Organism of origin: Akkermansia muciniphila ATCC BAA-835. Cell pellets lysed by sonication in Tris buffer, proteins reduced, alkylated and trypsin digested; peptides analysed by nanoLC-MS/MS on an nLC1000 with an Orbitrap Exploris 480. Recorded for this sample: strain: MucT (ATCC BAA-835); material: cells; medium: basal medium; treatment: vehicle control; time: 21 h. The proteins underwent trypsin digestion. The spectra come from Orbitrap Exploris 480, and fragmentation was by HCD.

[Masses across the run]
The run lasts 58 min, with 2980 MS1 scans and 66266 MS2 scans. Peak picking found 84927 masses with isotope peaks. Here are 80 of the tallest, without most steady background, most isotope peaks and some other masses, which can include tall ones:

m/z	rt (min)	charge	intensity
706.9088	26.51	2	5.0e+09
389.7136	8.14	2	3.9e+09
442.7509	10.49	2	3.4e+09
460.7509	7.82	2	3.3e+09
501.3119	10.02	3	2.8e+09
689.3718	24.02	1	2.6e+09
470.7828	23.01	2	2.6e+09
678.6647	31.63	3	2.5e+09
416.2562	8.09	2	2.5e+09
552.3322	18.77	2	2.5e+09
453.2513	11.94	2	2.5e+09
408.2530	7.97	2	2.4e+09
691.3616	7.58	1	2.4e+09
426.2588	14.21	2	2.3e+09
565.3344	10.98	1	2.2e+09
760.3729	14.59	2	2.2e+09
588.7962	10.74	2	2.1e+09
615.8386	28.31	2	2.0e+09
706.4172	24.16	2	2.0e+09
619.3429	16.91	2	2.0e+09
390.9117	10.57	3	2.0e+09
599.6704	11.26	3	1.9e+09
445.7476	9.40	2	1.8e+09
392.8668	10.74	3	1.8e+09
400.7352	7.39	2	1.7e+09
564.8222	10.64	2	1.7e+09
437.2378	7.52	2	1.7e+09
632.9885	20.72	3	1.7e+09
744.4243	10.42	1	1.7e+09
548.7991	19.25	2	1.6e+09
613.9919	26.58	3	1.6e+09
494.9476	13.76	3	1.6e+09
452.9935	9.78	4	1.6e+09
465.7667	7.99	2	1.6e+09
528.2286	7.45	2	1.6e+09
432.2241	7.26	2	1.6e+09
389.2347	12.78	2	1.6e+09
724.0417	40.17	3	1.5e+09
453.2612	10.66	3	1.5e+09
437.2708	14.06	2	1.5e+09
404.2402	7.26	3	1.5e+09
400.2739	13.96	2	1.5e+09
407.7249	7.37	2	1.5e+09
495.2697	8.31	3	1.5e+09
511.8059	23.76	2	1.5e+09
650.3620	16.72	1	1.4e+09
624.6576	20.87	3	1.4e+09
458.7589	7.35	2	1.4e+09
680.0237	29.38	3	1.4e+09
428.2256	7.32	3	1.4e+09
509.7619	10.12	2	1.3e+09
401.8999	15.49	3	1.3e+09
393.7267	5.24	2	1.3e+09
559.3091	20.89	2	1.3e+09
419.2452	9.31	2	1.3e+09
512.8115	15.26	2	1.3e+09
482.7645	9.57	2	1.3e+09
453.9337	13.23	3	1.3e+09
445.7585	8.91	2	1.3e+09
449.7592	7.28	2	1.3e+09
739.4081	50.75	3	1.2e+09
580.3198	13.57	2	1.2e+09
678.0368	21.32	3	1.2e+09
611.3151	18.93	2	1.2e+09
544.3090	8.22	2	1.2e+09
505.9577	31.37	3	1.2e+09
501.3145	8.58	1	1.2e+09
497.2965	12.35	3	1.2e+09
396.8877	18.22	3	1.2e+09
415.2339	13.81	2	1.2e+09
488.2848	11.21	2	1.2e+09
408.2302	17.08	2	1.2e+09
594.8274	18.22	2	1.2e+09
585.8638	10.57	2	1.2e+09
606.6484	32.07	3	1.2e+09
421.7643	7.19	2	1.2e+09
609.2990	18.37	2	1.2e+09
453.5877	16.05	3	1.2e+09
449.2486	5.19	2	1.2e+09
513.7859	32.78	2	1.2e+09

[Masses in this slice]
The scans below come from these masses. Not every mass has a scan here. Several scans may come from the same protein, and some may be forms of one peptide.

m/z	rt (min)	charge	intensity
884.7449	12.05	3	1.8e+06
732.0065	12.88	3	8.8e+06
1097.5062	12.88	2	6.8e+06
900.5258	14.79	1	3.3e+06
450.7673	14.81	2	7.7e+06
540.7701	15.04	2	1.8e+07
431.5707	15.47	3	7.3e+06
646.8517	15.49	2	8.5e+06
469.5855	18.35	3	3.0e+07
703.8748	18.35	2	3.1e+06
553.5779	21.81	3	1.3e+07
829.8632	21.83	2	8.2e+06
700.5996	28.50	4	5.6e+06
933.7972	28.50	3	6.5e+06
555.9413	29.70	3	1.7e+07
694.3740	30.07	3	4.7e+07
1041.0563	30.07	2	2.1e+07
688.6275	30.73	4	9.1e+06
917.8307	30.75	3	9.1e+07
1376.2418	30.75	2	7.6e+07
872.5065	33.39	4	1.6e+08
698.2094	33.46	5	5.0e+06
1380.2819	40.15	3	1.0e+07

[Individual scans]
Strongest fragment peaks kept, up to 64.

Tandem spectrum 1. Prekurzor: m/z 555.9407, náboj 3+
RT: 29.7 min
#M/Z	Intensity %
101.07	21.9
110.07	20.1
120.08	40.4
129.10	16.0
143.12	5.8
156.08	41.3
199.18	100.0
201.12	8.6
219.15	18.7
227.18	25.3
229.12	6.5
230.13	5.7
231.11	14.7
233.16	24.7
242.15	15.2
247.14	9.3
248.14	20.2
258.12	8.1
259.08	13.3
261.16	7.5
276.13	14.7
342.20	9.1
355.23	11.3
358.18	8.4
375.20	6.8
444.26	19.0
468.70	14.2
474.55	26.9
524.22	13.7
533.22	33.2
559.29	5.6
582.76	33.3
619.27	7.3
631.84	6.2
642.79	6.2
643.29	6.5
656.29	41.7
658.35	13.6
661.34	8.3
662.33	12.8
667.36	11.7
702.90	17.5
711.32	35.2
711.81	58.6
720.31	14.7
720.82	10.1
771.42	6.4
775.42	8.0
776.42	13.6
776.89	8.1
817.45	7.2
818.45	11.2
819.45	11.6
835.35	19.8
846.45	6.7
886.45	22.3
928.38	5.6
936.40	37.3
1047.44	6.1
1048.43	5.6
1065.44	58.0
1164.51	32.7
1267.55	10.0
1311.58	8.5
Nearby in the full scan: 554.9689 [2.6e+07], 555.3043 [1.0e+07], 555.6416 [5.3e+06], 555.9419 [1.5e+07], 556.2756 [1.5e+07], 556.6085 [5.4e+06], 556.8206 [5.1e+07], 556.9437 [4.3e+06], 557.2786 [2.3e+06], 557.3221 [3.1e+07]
Labelled peaks:
156.08	y1
259.08	y2
619.27	y5
835.35	y7
936.40	y8
468.70	y8^2
1065.44	y9
533.22	y9^2
1164.51	y10
582.76	y10^2
1311.58	y11
656.29	y11^2
227.18	b2
355.23	b3
524.22	y9-H2O^2
711.32	y12-H2O^2
711.81	y12-NH3^2
199.18	a2
201.12	internal VE-CO
219.15	internal FV-CO
229.12	internal VE
242.15	internal IQ
247.14	internal FV
248.14	internal QF-CO
276.13	internal QF
375.20	internal QFV
101.07	imm Q
110.07	imm H
120.08	imm F
Putative peptide: IIQFVETSERGFCH
Confidence: confident, 99%
Further peaks fit a co-eluting peptide: LLDIVDPTAR [z=2] - b3 342.20, y4 444.26, y5 559.29, y6 658.35

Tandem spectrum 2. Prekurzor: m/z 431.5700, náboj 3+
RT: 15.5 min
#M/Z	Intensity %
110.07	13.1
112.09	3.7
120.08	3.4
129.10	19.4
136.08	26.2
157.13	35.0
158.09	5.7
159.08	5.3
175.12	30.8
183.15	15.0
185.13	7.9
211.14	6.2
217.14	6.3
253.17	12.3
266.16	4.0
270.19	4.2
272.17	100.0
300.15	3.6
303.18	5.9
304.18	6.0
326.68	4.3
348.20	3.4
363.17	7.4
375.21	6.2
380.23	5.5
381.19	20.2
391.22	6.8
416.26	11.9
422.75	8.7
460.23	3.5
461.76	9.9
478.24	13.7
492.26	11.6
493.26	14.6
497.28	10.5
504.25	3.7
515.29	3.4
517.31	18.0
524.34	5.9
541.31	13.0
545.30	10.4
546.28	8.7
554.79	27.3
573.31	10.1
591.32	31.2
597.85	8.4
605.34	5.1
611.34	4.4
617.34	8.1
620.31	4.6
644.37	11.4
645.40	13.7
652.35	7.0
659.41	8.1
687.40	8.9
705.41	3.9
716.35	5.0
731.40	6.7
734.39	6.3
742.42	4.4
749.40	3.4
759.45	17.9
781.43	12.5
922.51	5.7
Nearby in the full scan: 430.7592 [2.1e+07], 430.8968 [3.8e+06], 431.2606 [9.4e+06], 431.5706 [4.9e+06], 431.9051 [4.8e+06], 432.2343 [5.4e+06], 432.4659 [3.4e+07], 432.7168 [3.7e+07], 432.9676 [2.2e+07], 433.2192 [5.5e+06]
Labelled peaks:
175.12	y1
303.18	y2
416.26	y3
517.31	y4
645.40	y5
759.45	y6
380.23	y6^2
922.51	y7
461.76	y7^2
497.28	y8^2
554.79	y9^2
611.34	y10^2
185.13	b2
300.15	b3
158.09	y1-NH3
742.42	y6-NH3
157.13	a2
112.09	imm R-NH3
136.08	imm Y
Putative peptide: ALDAYNKTLQR
Confidence: confident, 99%

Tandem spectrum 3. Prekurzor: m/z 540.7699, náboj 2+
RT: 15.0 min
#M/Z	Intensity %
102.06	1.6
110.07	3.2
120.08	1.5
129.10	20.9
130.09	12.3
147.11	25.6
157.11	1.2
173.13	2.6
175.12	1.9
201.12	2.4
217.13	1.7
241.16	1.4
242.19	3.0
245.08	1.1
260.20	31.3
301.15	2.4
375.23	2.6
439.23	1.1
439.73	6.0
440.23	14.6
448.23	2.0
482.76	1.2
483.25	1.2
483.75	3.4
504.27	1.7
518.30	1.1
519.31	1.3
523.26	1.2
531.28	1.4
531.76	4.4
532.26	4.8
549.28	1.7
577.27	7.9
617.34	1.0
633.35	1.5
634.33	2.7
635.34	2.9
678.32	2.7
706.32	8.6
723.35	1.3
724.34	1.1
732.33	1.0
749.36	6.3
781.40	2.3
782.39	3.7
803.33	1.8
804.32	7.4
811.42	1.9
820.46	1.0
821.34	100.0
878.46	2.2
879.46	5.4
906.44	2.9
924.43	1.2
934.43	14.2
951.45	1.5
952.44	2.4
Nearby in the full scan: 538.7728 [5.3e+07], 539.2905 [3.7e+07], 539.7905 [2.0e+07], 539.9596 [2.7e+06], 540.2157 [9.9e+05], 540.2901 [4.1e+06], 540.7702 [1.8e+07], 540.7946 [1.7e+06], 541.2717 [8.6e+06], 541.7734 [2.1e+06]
Labelled peaks:
147.11	y1
260.20	y2
375.23	y3
504.27	y4
924.43	y8
448.23	b4
577.27	b5
706.32	b6
821.34	b7
934.43	b8
129.10	y1-H2O
130.09	y1-NH3
242.19	y2-H2O
803.33	b7-H2O
804.32	b7-NH3
549.28	a5
678.32	a6
906.44	a8
531.76	precursor-H2O^2
532.26	precursor-NH3^2
245.08	internal ED
102.06	imm E
120.08	imm F
Putative peptide: RGFSEEDLK
Confidence: confident, 99%

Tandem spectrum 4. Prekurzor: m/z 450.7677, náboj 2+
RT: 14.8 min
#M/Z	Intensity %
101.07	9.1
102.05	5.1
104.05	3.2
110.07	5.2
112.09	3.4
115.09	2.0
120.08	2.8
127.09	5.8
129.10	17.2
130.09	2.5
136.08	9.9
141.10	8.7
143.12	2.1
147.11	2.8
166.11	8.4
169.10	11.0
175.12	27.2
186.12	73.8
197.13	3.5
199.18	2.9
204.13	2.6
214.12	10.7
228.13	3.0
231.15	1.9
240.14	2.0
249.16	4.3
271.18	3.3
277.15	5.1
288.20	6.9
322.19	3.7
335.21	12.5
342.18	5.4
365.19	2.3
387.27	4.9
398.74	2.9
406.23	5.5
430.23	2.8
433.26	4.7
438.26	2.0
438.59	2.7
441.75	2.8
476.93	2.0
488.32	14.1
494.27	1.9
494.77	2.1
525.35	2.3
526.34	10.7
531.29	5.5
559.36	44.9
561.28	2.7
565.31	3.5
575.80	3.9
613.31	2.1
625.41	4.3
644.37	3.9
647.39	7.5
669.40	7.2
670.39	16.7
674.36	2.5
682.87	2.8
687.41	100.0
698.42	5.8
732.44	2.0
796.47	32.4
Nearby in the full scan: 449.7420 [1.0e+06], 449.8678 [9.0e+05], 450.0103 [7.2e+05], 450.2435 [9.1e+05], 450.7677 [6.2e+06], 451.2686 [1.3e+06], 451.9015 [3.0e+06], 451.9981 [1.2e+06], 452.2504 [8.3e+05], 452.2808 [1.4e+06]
Labelled peaks:
175.12	y1
288.20	y2
387.27	y3
488.32	y4
559.36	y5
687.41	y6
214.12	b2
342.18	b3
271.18	y2-NH3
669.40	y6-H2O
670.39	y6-NH3
335.21	y6-H2O^2
186.12	a2
228.13	internal VQ
101.07	imm Q
112.09	imm R-NH3
Putative peptide: NVQATVLR
Confidence: confident, 99%

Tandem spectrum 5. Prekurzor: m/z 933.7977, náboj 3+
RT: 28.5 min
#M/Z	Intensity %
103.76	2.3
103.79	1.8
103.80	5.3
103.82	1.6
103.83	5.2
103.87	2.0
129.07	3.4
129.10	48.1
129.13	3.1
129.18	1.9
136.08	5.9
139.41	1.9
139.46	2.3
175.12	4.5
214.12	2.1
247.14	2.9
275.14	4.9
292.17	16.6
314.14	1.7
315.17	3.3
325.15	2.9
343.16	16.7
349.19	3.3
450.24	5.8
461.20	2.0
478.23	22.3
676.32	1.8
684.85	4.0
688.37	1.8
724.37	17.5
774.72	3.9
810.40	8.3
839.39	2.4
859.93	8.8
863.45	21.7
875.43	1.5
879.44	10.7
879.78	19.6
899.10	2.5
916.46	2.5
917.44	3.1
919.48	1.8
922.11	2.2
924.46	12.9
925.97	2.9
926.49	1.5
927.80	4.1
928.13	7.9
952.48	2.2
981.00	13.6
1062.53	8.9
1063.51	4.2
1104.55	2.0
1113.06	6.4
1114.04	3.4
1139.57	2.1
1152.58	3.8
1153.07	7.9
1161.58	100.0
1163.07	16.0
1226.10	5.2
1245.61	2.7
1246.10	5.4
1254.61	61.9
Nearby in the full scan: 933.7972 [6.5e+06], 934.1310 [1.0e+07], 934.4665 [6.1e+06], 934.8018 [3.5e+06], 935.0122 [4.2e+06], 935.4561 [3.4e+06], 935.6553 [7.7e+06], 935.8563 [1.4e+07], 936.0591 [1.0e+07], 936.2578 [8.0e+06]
Labelled peaks:
175.12	y1
688.37	y6
724.37	y12^2
810.40	y14^2
859.93	y15^2
924.46	y16^2
981.00	y17^2
1062.53	y18^2
1113.06	y19^2
1161.58	y20^2
1226.10	y21^2
1254.61	y22^2
879.44	y23^3
292.17	b2
349.19	b3
478.23	b4
676.32	b6
839.39	b7
952.48	b8
1153.07	y20-NH3^2
1245.61	y22-H2O^2
1246.10	y22-NH3^2
275.14	b2-NH3
461.20	b4-NH3
1063.51	b9-H2O
450.24	a4
927.80	precursor-H2O^3
928.13	precursor-NH3^3
214.12	internal NV
247.14	internal VF
315.17	internal KGE
136.08	imm Y
879.78	y23^3 13C
Putative peptide: YKGEPTYLEVGDNNVFRENATINR
Confidence: confident, 99%

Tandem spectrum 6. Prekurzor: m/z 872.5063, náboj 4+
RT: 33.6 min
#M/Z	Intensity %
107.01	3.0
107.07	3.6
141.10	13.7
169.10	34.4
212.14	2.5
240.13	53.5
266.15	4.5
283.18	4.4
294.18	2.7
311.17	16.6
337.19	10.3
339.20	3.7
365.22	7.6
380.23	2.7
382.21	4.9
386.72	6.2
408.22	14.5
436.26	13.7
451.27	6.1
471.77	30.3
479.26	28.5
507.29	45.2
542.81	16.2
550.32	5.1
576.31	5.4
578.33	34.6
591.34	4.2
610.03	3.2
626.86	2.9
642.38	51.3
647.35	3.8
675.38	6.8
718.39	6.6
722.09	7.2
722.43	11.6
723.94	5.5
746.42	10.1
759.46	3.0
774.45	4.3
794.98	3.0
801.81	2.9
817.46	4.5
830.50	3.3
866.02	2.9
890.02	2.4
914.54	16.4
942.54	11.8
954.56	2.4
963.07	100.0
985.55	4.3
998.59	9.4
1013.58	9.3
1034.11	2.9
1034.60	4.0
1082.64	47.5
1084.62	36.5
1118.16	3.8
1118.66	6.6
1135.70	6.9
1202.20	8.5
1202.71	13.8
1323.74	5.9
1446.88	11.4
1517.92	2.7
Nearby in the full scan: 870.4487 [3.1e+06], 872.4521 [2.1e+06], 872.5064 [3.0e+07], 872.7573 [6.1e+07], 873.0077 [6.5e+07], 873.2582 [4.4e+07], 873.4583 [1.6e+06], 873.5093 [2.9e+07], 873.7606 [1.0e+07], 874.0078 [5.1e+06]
Labelled peaks:
1135.70	y12
1446.88	y15
723.94	y15^2
1517.92	y16
759.46	y16^2
794.98	y17^2
830.50	y18^2
866.02	y19^2
914.54	y20^2
610.03	y20^3
963.07	y21^2
642.38	y21^3
998.59	y22^2
1034.11	y23^2
1082.64	y24^2
722.09	y24^3
1118.16	y25^2
1202.20	y27^2
801.81	y27^3
169.10	b2
240.13	b3
311.17	b4
408.22	b5
479.26	b6
578.33	b7
675.38	b8
942.54	b11
1013.58	b12
1084.62	b13
1323.74	b16
954.56	y21-NH3^2
141.10	a2
212.14	a3
283.18	a4
380.23	a5
451.27	a6
266.15	internal APP
294.18	internal VPP
337.19	internal PAAP
339.20	internal APAV
365.22	internal PAVP
382.21	internal PAAAA
436.26	internal PPVAA
507.29	internal PPVAAA
722.43	y24^3 13C
1034.60	y23^2 13C
1118.66	y25^2 13C
1202.71	y27^2 13C
Putative peptide: PAAAPAVPPVAAAPAAPAAPPAAAAPTIPLRPAGLGGGIK
Confidence: tentative, 45%
Runners-up: APAAPAVPPVAAAPAAPAAPPAAAAPTIPLRPAGLGGGIK (doubtful, 30%)
These differ by one swap of neighbours.

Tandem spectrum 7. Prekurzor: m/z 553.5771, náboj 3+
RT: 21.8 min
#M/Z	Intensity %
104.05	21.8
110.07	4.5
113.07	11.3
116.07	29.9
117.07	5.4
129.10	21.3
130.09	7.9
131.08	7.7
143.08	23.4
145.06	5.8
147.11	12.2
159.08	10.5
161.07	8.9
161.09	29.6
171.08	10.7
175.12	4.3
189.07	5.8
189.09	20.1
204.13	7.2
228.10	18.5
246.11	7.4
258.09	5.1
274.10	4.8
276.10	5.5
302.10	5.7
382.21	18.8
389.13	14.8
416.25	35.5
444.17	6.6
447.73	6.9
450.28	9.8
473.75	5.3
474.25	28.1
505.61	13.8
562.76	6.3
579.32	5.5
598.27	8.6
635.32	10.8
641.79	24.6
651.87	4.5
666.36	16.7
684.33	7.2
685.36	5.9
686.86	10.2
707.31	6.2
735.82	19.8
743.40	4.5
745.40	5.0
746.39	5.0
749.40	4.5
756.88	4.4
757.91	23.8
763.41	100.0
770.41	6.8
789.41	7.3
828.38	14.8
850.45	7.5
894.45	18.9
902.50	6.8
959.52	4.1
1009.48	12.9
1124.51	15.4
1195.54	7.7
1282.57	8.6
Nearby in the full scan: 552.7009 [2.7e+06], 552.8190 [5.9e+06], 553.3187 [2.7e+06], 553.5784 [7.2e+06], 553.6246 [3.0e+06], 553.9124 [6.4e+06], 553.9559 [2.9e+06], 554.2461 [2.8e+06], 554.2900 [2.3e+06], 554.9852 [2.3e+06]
Labelled peaks:
147.11	y1
450.28	y3
579.32	y4
666.36	y5
763.41	y6
382.21	y6^2
894.45	y7
447.73	y7^2
1009.48	y8
1124.51	y9
562.76	y9^2
1195.54	y10
598.27	y10^2
1282.57	y11
641.79	y11^2
707.31	y12^2
735.82	y13^2
189.09	b2
246.11	b3
129.10	y1-H2O
130.09	y1-NH3
745.40	y6-H2O
171.08	b2-H2O
228.10	b3-H2O
161.09	a2
131.08	internal TG-CO
159.08	internal TG
161.07	internal GM-CO
189.07	internal GM
258.09	internal GMS-H2O
274.10	internal SAD
276.10	internal GMS
302.10	internal ADD
389.13	internal SADD
104.05	imm M
Putative peptide: STGMSADDMPSEFRK
Confidence: confident, 99%

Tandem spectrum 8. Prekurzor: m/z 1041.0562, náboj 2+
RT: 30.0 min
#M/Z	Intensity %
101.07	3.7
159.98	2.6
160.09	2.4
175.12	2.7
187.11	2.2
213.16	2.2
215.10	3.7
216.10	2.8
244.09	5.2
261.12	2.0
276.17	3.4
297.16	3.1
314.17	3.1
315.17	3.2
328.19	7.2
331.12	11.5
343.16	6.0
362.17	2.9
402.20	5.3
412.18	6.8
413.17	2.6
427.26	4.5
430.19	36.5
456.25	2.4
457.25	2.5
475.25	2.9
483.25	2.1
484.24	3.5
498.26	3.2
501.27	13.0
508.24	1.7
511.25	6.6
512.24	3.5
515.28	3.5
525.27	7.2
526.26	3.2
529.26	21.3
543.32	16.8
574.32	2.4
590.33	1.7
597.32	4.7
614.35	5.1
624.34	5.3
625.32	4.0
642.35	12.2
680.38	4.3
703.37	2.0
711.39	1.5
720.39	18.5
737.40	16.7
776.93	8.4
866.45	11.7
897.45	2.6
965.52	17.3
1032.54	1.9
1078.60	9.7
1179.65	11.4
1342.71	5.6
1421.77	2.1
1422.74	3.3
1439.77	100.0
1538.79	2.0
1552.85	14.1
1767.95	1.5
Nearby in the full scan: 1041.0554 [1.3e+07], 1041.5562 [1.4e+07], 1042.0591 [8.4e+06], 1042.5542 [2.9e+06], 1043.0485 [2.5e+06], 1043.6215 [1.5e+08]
Labelled peaks:
175.12	y1
276.17	y2
680.38	y6
737.40	y7
866.45	y8
965.52	y9
1078.60	y10
1179.65	y11
590.33	y11^2
1342.71	y12
1439.77	y13
720.39	y13^2
1552.85	y14
776.93	y14^2
187.11	b2
315.17	b3
430.19	b4
529.26	b5
642.35	b6
1538.79	b14
1422.74	y13-NH3
711.39	y13-H2O^2
297.16	b3-H2O
412.18	b4-H2O
413.17	b4-NH3
511.25	b5-H2O
624.34	b6-H2O
625.32	b6-NH3
402.20	a4
501.27	a5
614.35	a6
1032.54	precursor-NH3^2
213.16	internal VL
215.10	internal DV
216.10	internal SQ
244.09	internal QD
261.12	internal PY
328.19	internal DVL
331.12	internal SQD
343.16	internal QDV
362.17	internal PYT
456.25	internal QDVL
475.25	internal LPYT
574.32	internal PYTIV
703.37	internal PYTIVE
101.07	imm Q
Putative peptide: VSQDVLPYTIVEGHPAVTR
Confidence: confident, 99%

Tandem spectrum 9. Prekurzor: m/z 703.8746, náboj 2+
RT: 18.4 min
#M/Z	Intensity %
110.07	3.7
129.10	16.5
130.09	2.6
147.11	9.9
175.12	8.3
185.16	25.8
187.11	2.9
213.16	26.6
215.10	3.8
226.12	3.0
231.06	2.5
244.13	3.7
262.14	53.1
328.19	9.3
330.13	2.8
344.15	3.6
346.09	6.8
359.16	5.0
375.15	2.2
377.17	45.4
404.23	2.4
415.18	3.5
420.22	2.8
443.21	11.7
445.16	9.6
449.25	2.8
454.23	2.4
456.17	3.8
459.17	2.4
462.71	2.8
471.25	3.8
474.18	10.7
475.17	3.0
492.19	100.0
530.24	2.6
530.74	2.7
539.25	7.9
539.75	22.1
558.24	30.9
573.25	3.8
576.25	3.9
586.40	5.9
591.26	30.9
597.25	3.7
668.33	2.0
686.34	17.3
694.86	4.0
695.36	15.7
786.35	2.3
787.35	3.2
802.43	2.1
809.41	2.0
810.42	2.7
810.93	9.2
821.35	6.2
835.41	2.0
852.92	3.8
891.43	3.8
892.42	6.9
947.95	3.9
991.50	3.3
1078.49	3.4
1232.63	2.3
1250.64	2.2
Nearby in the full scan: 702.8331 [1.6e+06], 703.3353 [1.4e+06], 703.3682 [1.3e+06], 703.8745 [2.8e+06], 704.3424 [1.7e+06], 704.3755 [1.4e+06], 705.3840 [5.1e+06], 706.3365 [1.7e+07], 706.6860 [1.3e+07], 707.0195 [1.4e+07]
Against scan 3, the neutral mass is about 326.21 Da heavier. Shared peaks include that scan's b7. Shifted by that mass: scan 3's y2 to 586.40 (y5 here), y8 to 1250.64 (y11 here).
Labelled peaks:
175.12	y1
586.40	y5
1250.64	y11
821.35	b7
1232.63	b11
471.25	y8-H2O^2
694.86	precursor-H2O^2
695.36	precursor-NH3^2
Putative peptide: RGFSEEDLKAVR
Confidence: fairly confident, 90%

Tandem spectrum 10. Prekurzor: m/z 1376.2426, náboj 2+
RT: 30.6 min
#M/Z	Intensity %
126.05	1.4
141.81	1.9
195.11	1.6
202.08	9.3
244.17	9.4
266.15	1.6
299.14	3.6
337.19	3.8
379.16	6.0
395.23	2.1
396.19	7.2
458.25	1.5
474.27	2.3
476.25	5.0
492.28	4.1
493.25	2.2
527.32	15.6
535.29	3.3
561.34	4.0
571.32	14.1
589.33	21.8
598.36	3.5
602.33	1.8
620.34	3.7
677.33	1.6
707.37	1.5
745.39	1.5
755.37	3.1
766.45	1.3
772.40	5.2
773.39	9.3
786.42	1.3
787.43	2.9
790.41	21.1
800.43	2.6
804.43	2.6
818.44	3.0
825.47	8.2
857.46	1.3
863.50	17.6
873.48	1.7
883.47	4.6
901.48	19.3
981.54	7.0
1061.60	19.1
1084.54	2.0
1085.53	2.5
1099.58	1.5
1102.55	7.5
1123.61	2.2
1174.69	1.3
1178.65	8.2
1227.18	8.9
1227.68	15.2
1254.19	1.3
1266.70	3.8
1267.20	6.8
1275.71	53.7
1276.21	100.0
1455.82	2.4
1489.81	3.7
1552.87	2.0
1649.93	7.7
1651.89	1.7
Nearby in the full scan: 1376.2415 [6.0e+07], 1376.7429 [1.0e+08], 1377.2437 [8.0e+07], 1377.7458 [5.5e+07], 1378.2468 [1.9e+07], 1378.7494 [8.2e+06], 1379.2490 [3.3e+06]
Labelled peaks:
244.17	y2
527.32	y5
598.36	y6
766.45	y8
863.50	y9
1061.60	y11
1174.69	y12
1455.82	y15
1552.87	y16
1649.93	y17
825.47	y17^2
981.54	y21^2
1178.65	y25^2
1227.18	y26^2
1275.71	y27^2
202.08	b2
299.14	b3
396.19	b4
677.33	b7
790.41	b8
1102.55	b12
1266.70	y27-H2O^2
379.16	b4-NH3
772.40	b8-H2O
773.39	b8-NH3
1084.54	b12-H2O
1085.53	b12-NH3
195.11	internal PP
266.15	internal PPA
337.19	internal PPAA
395.23	internal PPSI
492.28	internal PPPSI
535.29	internal PTPPAA
589.33	internal PPPPSI
1227.68	y26^2 13C
1267.20	y27-H2O^2 13C
1276.21	y27^2 13C
Putative peptide: SNPPPPSIPGGTPPPPSIPTPPAAPSVPK
Confidence: confident, 99%

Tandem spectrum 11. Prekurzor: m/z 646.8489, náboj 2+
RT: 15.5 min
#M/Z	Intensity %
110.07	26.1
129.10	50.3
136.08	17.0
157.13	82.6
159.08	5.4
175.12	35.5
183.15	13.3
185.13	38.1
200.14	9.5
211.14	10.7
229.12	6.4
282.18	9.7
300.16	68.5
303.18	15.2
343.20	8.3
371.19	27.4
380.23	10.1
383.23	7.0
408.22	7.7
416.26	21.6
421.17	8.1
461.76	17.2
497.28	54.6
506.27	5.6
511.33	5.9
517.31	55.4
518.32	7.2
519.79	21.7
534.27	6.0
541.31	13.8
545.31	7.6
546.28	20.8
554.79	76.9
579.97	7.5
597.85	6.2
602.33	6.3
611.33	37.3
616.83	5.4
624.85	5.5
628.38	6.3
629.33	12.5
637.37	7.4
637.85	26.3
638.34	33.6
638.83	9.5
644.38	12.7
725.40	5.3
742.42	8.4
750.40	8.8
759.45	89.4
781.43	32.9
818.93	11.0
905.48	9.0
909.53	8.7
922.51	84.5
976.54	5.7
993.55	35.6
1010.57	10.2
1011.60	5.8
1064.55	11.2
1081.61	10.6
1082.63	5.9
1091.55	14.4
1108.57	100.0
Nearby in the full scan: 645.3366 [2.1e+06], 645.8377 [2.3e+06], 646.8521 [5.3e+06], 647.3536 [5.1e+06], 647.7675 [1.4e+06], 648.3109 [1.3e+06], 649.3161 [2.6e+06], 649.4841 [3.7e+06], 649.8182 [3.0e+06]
The same neutral mass as scan 2, at another charge and at about the same time. The peaks in common include that scan's y4, y6, y6^2, y7, y7^2, y8^2, y9^2 and y10^2.
Labelled peaks:
175.12	y1
303.18	y2
416.26	y3
517.31	y4
759.45	y6
380.23	y6^2
922.51	y7
461.76	y7^2
993.55	y8
497.28	y8^2
1108.57	y9
554.79	y9^2
611.33	y10^2
185.13	b2
300.16	b3
371.19	b4
628.38	y5-NH3
742.42	y6-NH3
905.48	y7-NH3
1091.55	y9-NH3
546.28	y9-NH3^2
602.33	y10-H2O^2
157.13	a2
343.20	a4
637.85	precursor-H2O^2
638.34	precursor-NH3^2
229.12	internal LD
136.08	imm Y
Putative peptide: ALDAYNKTLQR
Confidence: fairly confident, 90%

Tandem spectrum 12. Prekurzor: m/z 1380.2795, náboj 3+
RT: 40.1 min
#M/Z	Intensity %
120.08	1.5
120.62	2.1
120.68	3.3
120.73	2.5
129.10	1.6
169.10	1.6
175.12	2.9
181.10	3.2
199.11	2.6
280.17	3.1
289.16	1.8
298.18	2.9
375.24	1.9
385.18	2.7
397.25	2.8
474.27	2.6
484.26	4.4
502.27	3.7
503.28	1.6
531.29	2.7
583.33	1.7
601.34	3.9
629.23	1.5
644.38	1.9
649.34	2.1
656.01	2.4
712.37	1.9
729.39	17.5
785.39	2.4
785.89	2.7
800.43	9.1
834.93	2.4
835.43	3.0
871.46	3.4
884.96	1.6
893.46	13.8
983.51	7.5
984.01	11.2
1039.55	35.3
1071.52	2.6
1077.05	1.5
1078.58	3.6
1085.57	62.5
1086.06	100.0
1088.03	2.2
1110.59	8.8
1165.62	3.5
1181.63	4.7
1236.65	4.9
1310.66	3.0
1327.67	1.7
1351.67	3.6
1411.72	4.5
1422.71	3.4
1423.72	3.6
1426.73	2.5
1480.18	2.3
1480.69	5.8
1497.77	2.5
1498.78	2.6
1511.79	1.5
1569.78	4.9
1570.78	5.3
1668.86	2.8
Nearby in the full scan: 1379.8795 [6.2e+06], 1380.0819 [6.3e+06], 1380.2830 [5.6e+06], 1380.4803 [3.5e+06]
Labelled peaks: nothing assigned
Putative peptide: unassigned

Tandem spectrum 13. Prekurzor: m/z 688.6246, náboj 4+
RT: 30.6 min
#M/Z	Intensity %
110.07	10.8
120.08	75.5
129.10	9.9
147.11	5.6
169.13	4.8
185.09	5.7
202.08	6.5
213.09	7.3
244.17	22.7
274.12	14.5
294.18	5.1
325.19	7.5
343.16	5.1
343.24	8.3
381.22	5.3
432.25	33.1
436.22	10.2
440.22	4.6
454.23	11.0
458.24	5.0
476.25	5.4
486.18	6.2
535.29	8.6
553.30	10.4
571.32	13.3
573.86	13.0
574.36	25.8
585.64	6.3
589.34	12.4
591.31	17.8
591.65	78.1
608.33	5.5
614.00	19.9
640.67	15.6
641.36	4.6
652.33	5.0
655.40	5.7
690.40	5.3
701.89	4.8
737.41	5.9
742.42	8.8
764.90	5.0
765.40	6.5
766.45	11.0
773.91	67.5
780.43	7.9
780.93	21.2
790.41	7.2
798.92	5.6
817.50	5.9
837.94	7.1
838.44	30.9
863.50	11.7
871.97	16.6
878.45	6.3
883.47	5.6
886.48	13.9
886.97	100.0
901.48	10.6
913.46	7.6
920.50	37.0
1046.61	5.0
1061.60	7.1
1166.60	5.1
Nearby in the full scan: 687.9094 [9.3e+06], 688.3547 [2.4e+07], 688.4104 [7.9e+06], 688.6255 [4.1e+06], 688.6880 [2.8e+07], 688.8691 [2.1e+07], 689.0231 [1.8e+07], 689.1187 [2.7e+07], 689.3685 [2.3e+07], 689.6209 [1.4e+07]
Same neutral mass as scan 10, at another charge and at about the same time. Shared peaks include that scan's b2, b8, y2, y8, y9 and y11.
Labelled peaks:
147.11	y1
244.17	y2
343.24	y3
766.45	y8
863.50	y9
432.25	y9^2
1061.60	y11
202.08	b2
790.41	b8
129.10	y1-H2O
Putative peptide: SNPPPPSIPGGTPPPPSIPTPPAAPSVPK
Confidence: fairly confident, 90%

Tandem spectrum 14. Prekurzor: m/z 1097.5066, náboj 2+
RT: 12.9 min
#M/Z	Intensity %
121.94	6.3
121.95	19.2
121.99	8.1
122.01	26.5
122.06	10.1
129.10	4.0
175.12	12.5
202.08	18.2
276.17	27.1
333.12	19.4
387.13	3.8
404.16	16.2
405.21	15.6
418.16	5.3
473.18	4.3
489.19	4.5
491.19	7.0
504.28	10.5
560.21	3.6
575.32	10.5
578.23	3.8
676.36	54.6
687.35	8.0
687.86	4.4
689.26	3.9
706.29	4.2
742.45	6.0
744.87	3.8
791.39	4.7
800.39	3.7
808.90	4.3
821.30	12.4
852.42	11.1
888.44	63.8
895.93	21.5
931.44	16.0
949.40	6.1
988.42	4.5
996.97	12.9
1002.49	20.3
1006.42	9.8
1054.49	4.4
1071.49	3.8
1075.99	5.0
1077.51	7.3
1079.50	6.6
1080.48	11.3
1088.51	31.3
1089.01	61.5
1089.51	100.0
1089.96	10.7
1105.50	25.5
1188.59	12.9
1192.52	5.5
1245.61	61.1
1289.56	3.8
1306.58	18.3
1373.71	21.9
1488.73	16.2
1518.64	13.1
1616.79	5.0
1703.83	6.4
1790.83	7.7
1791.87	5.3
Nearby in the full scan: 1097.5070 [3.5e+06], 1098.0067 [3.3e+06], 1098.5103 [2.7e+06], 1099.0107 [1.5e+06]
Labelled peaks:
175.12	y1
276.17	y2
405.21	y3
504.28	y4
575.32	y5
676.36	y6
791.39	y7
888.44	y8
1002.49	y9
1089.51	y10
1188.59	y11
1245.61	y12
1373.71	y13
687.35	y13^2
1488.73	y14
744.87	y14^2
1616.79	y15
808.90	y15^2
1703.83	y16
852.42	y16^2
1790.83	y17
895.93	y17^2
931.44	y18^2
996.97	y19^2
202.08	b2
333.12	b3
404.16	b4
491.19	b5
578.23	b6
706.29	b7
821.30	b8
949.40	b9
1006.42	b10
1105.50	b11
1192.52	b12
1306.58	b13
1518.64	b15
1071.49	y10-H2O
800.39	y15-NH3^2
387.13	b4-NH3
473.18	b5-H2O
560.21	b6-H2O
689.26	b7-NH3
988.42	b10-H2O
1289.56	b13-NH3
1077.51	a11
1088.51	precursor-H2O^2
1089.01	precursor-NH3^2
418.16	internal SSQD
Putative peptide: SNMASSQDKGVSNPDTAVETR
Confidence: confident, 99%

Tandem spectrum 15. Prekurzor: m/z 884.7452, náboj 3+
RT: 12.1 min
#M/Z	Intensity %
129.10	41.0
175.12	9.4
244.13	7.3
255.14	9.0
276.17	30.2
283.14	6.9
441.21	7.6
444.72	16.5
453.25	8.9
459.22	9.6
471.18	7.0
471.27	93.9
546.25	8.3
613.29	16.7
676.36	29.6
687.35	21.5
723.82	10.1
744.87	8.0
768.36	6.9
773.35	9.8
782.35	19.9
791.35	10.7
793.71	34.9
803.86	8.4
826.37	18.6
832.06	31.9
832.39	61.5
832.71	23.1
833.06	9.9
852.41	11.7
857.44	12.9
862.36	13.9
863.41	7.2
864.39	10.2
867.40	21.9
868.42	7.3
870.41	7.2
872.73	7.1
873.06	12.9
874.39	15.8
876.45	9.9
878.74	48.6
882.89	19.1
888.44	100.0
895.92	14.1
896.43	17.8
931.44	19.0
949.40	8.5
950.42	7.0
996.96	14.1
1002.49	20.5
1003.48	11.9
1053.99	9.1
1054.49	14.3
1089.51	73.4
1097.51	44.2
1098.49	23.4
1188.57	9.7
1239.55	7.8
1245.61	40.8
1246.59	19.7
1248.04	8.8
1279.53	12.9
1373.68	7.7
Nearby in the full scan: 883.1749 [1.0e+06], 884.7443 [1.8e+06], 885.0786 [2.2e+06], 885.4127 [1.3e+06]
Against scan 14, this peptide measures about 458.22 Da heavier. Recurring here: scan 14's y10, y11, y12, y13^2, y14^2, y16^2, y17^2 and y19^2. Shifted by that mass: scan 14's b4 to 862.36 (b9 here), b5 to 949.40 (b10 here), b8 to 1279.53 (b13 here).
Labelled peaks:
175.12	y1
276.17	y2
676.36	y6
888.44	y8
444.72	y8^2
1002.49	y9
1089.51	y10
1188.57	y11
1245.61	y12
1373.68	y13
687.35	y13^2
744.87	y14^2
852.41	y16^2
895.92	y17^2
996.96	y19^2
1053.99	y20^2
1097.51	y21^2
793.71	y23^3
459.22	b5
546.25	b6
862.36	b9
949.40	b10
1279.53	b13
782.35	b16^2
882.89	b18^2
931.44	b19^2
1239.55	b25^2
244.13	y4-NH3^2
870.41	y8-H2O
441.21	b5-H2O
723.82	b15-H2O^2
773.35	b16-H2O^2
874.39	b18-NH3^2
878.74	precursor-H2O^3
896.43	y17^2 13C
1054.49	y20^2 13C
Putative peptide: GTN[Deamidated]GKSNMASSQDKGVSNPDTAVETR
Confidence: fairly confident, 95%

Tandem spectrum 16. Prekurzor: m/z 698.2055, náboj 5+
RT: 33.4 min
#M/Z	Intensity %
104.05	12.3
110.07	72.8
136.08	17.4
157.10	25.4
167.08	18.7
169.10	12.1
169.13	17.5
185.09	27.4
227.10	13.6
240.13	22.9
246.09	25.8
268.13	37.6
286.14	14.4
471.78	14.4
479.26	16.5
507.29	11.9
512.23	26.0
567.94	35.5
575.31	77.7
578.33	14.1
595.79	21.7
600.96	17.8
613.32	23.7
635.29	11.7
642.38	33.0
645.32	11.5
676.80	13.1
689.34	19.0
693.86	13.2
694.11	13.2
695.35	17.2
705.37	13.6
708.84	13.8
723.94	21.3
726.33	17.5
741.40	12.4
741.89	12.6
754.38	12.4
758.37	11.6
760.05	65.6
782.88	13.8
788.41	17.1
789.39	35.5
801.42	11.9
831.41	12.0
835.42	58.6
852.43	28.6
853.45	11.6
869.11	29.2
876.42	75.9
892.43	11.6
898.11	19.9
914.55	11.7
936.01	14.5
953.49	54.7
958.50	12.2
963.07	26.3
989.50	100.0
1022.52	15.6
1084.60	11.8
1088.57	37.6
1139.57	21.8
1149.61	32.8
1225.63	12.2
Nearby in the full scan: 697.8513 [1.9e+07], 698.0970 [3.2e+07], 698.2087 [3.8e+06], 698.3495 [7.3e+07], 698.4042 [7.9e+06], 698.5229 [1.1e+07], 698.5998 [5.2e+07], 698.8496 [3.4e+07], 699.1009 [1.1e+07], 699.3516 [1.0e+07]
Labelled peaks:
723.94	y15^2
914.55	y20^2
963.07	y21^2
642.38	y21^3
169.10	b2
240.13	b3
479.26	b6
578.33	b7
Putative peptide: APAAPAVPPVAAAPAAPAAPPAAAAPTIPLRPAGLGGGIK
Confidence: tentative, 60%
Further peaks fit a co-eluting peptide: PSTPEPHEQWYVLHVLSGQENSVR [z=4] - b2 185.09, b3 286.14, b5 512.23, y7 789.39, y8 876.42, y9 989.50, y10 1088.57, y11 1225.63

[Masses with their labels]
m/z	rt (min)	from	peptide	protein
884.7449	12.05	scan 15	GTN[Deamidated]GKSNMASSQDKGVSNPDTAVETR	Secreted protein (B2UNT1)
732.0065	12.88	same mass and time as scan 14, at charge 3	SNMASSQDKGVSNPDTAVETR	Secreted protein (B2UNT1)
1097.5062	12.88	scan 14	SNMASSQDKGVSNPDTAVETR	Secreted protein (B2UNT1)
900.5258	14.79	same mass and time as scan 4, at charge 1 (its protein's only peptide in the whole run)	NVQATVLR	proB (rests on one peptide)
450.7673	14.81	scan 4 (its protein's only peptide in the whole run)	NVQATVLR	proB (rests on one peptide)
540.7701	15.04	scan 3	RGFSEEDLK	lpxA
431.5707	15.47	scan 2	ALDAYNKTLQR	Secreted protein (B2UNT1)
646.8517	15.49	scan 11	ALDAYNKTLQR	Secreted protein (B2UNT1)
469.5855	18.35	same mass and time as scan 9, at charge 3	RGFSEEDLKAVR	lpxA
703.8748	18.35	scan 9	RGFSEEDLKAVR	lpxA
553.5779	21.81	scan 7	STGMSADDMPSEFRK	Secreted protein (B2UNT1)
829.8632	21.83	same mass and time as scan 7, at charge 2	STGMSADDMPSEFRK	Secreted protein (B2UNT1)
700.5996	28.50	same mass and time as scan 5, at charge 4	YKGEPTYLEVGDNNVFRENATINR	lpxA
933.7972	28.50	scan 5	YKGEPTYLEVGDNNVFRENATINR	lpxA
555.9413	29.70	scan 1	IIQFVETSERGFCH	lpxA
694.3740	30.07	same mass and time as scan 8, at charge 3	VSQDVLPYTIVEGHPAVTR	lpxA
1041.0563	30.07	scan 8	VSQDVLPYTIVEGHPAVTR	lpxA
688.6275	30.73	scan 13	SNPPPPSIPGGTPPPPSIPTPPAAPSVPK	Uncharacterized protein (A0A2N8I036)
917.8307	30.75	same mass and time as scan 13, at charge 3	SNPPPPSIPGGTPPPPSIPTPPAAPSVPK	Uncharacterized protein (A0A2N8I036)
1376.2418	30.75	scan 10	SNPPPPSIPGGTPPPPSIPTPPAAPSVPK	Uncharacterized protein (A0A2N8I036)
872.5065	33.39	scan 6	PAAAPAVPPVAAAPAAPAAPPAAAAPTIPLRPAGLGGGIK (only a guess)	-
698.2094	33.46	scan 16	APAAPAVPPVAAAPAAPAAPPAAAAPTIPLRPAGLGGGIK (uncertain)	Uncharacterized protein (A0A2N8I036), if the peptide is right
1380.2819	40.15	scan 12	unassigned	-

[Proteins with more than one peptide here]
- Scans 1, 3, 5, 8 and 9: 5 peptides of Acyl-[acyl-carrier-protein]--UDP-N-acetylglucosamine O-acyltransferase (lpxA, B2ULY0). These scans cover residues 73-96, 172-190, 200-211 and 246-259 of its 259 residues.
- Scans 2, 7, 11, 14 and 15: 4 peptides of Secreted protein (Amuc_1986, B2UNT1). These scans cover residues 162-187 and 192-217 of its 217 residues.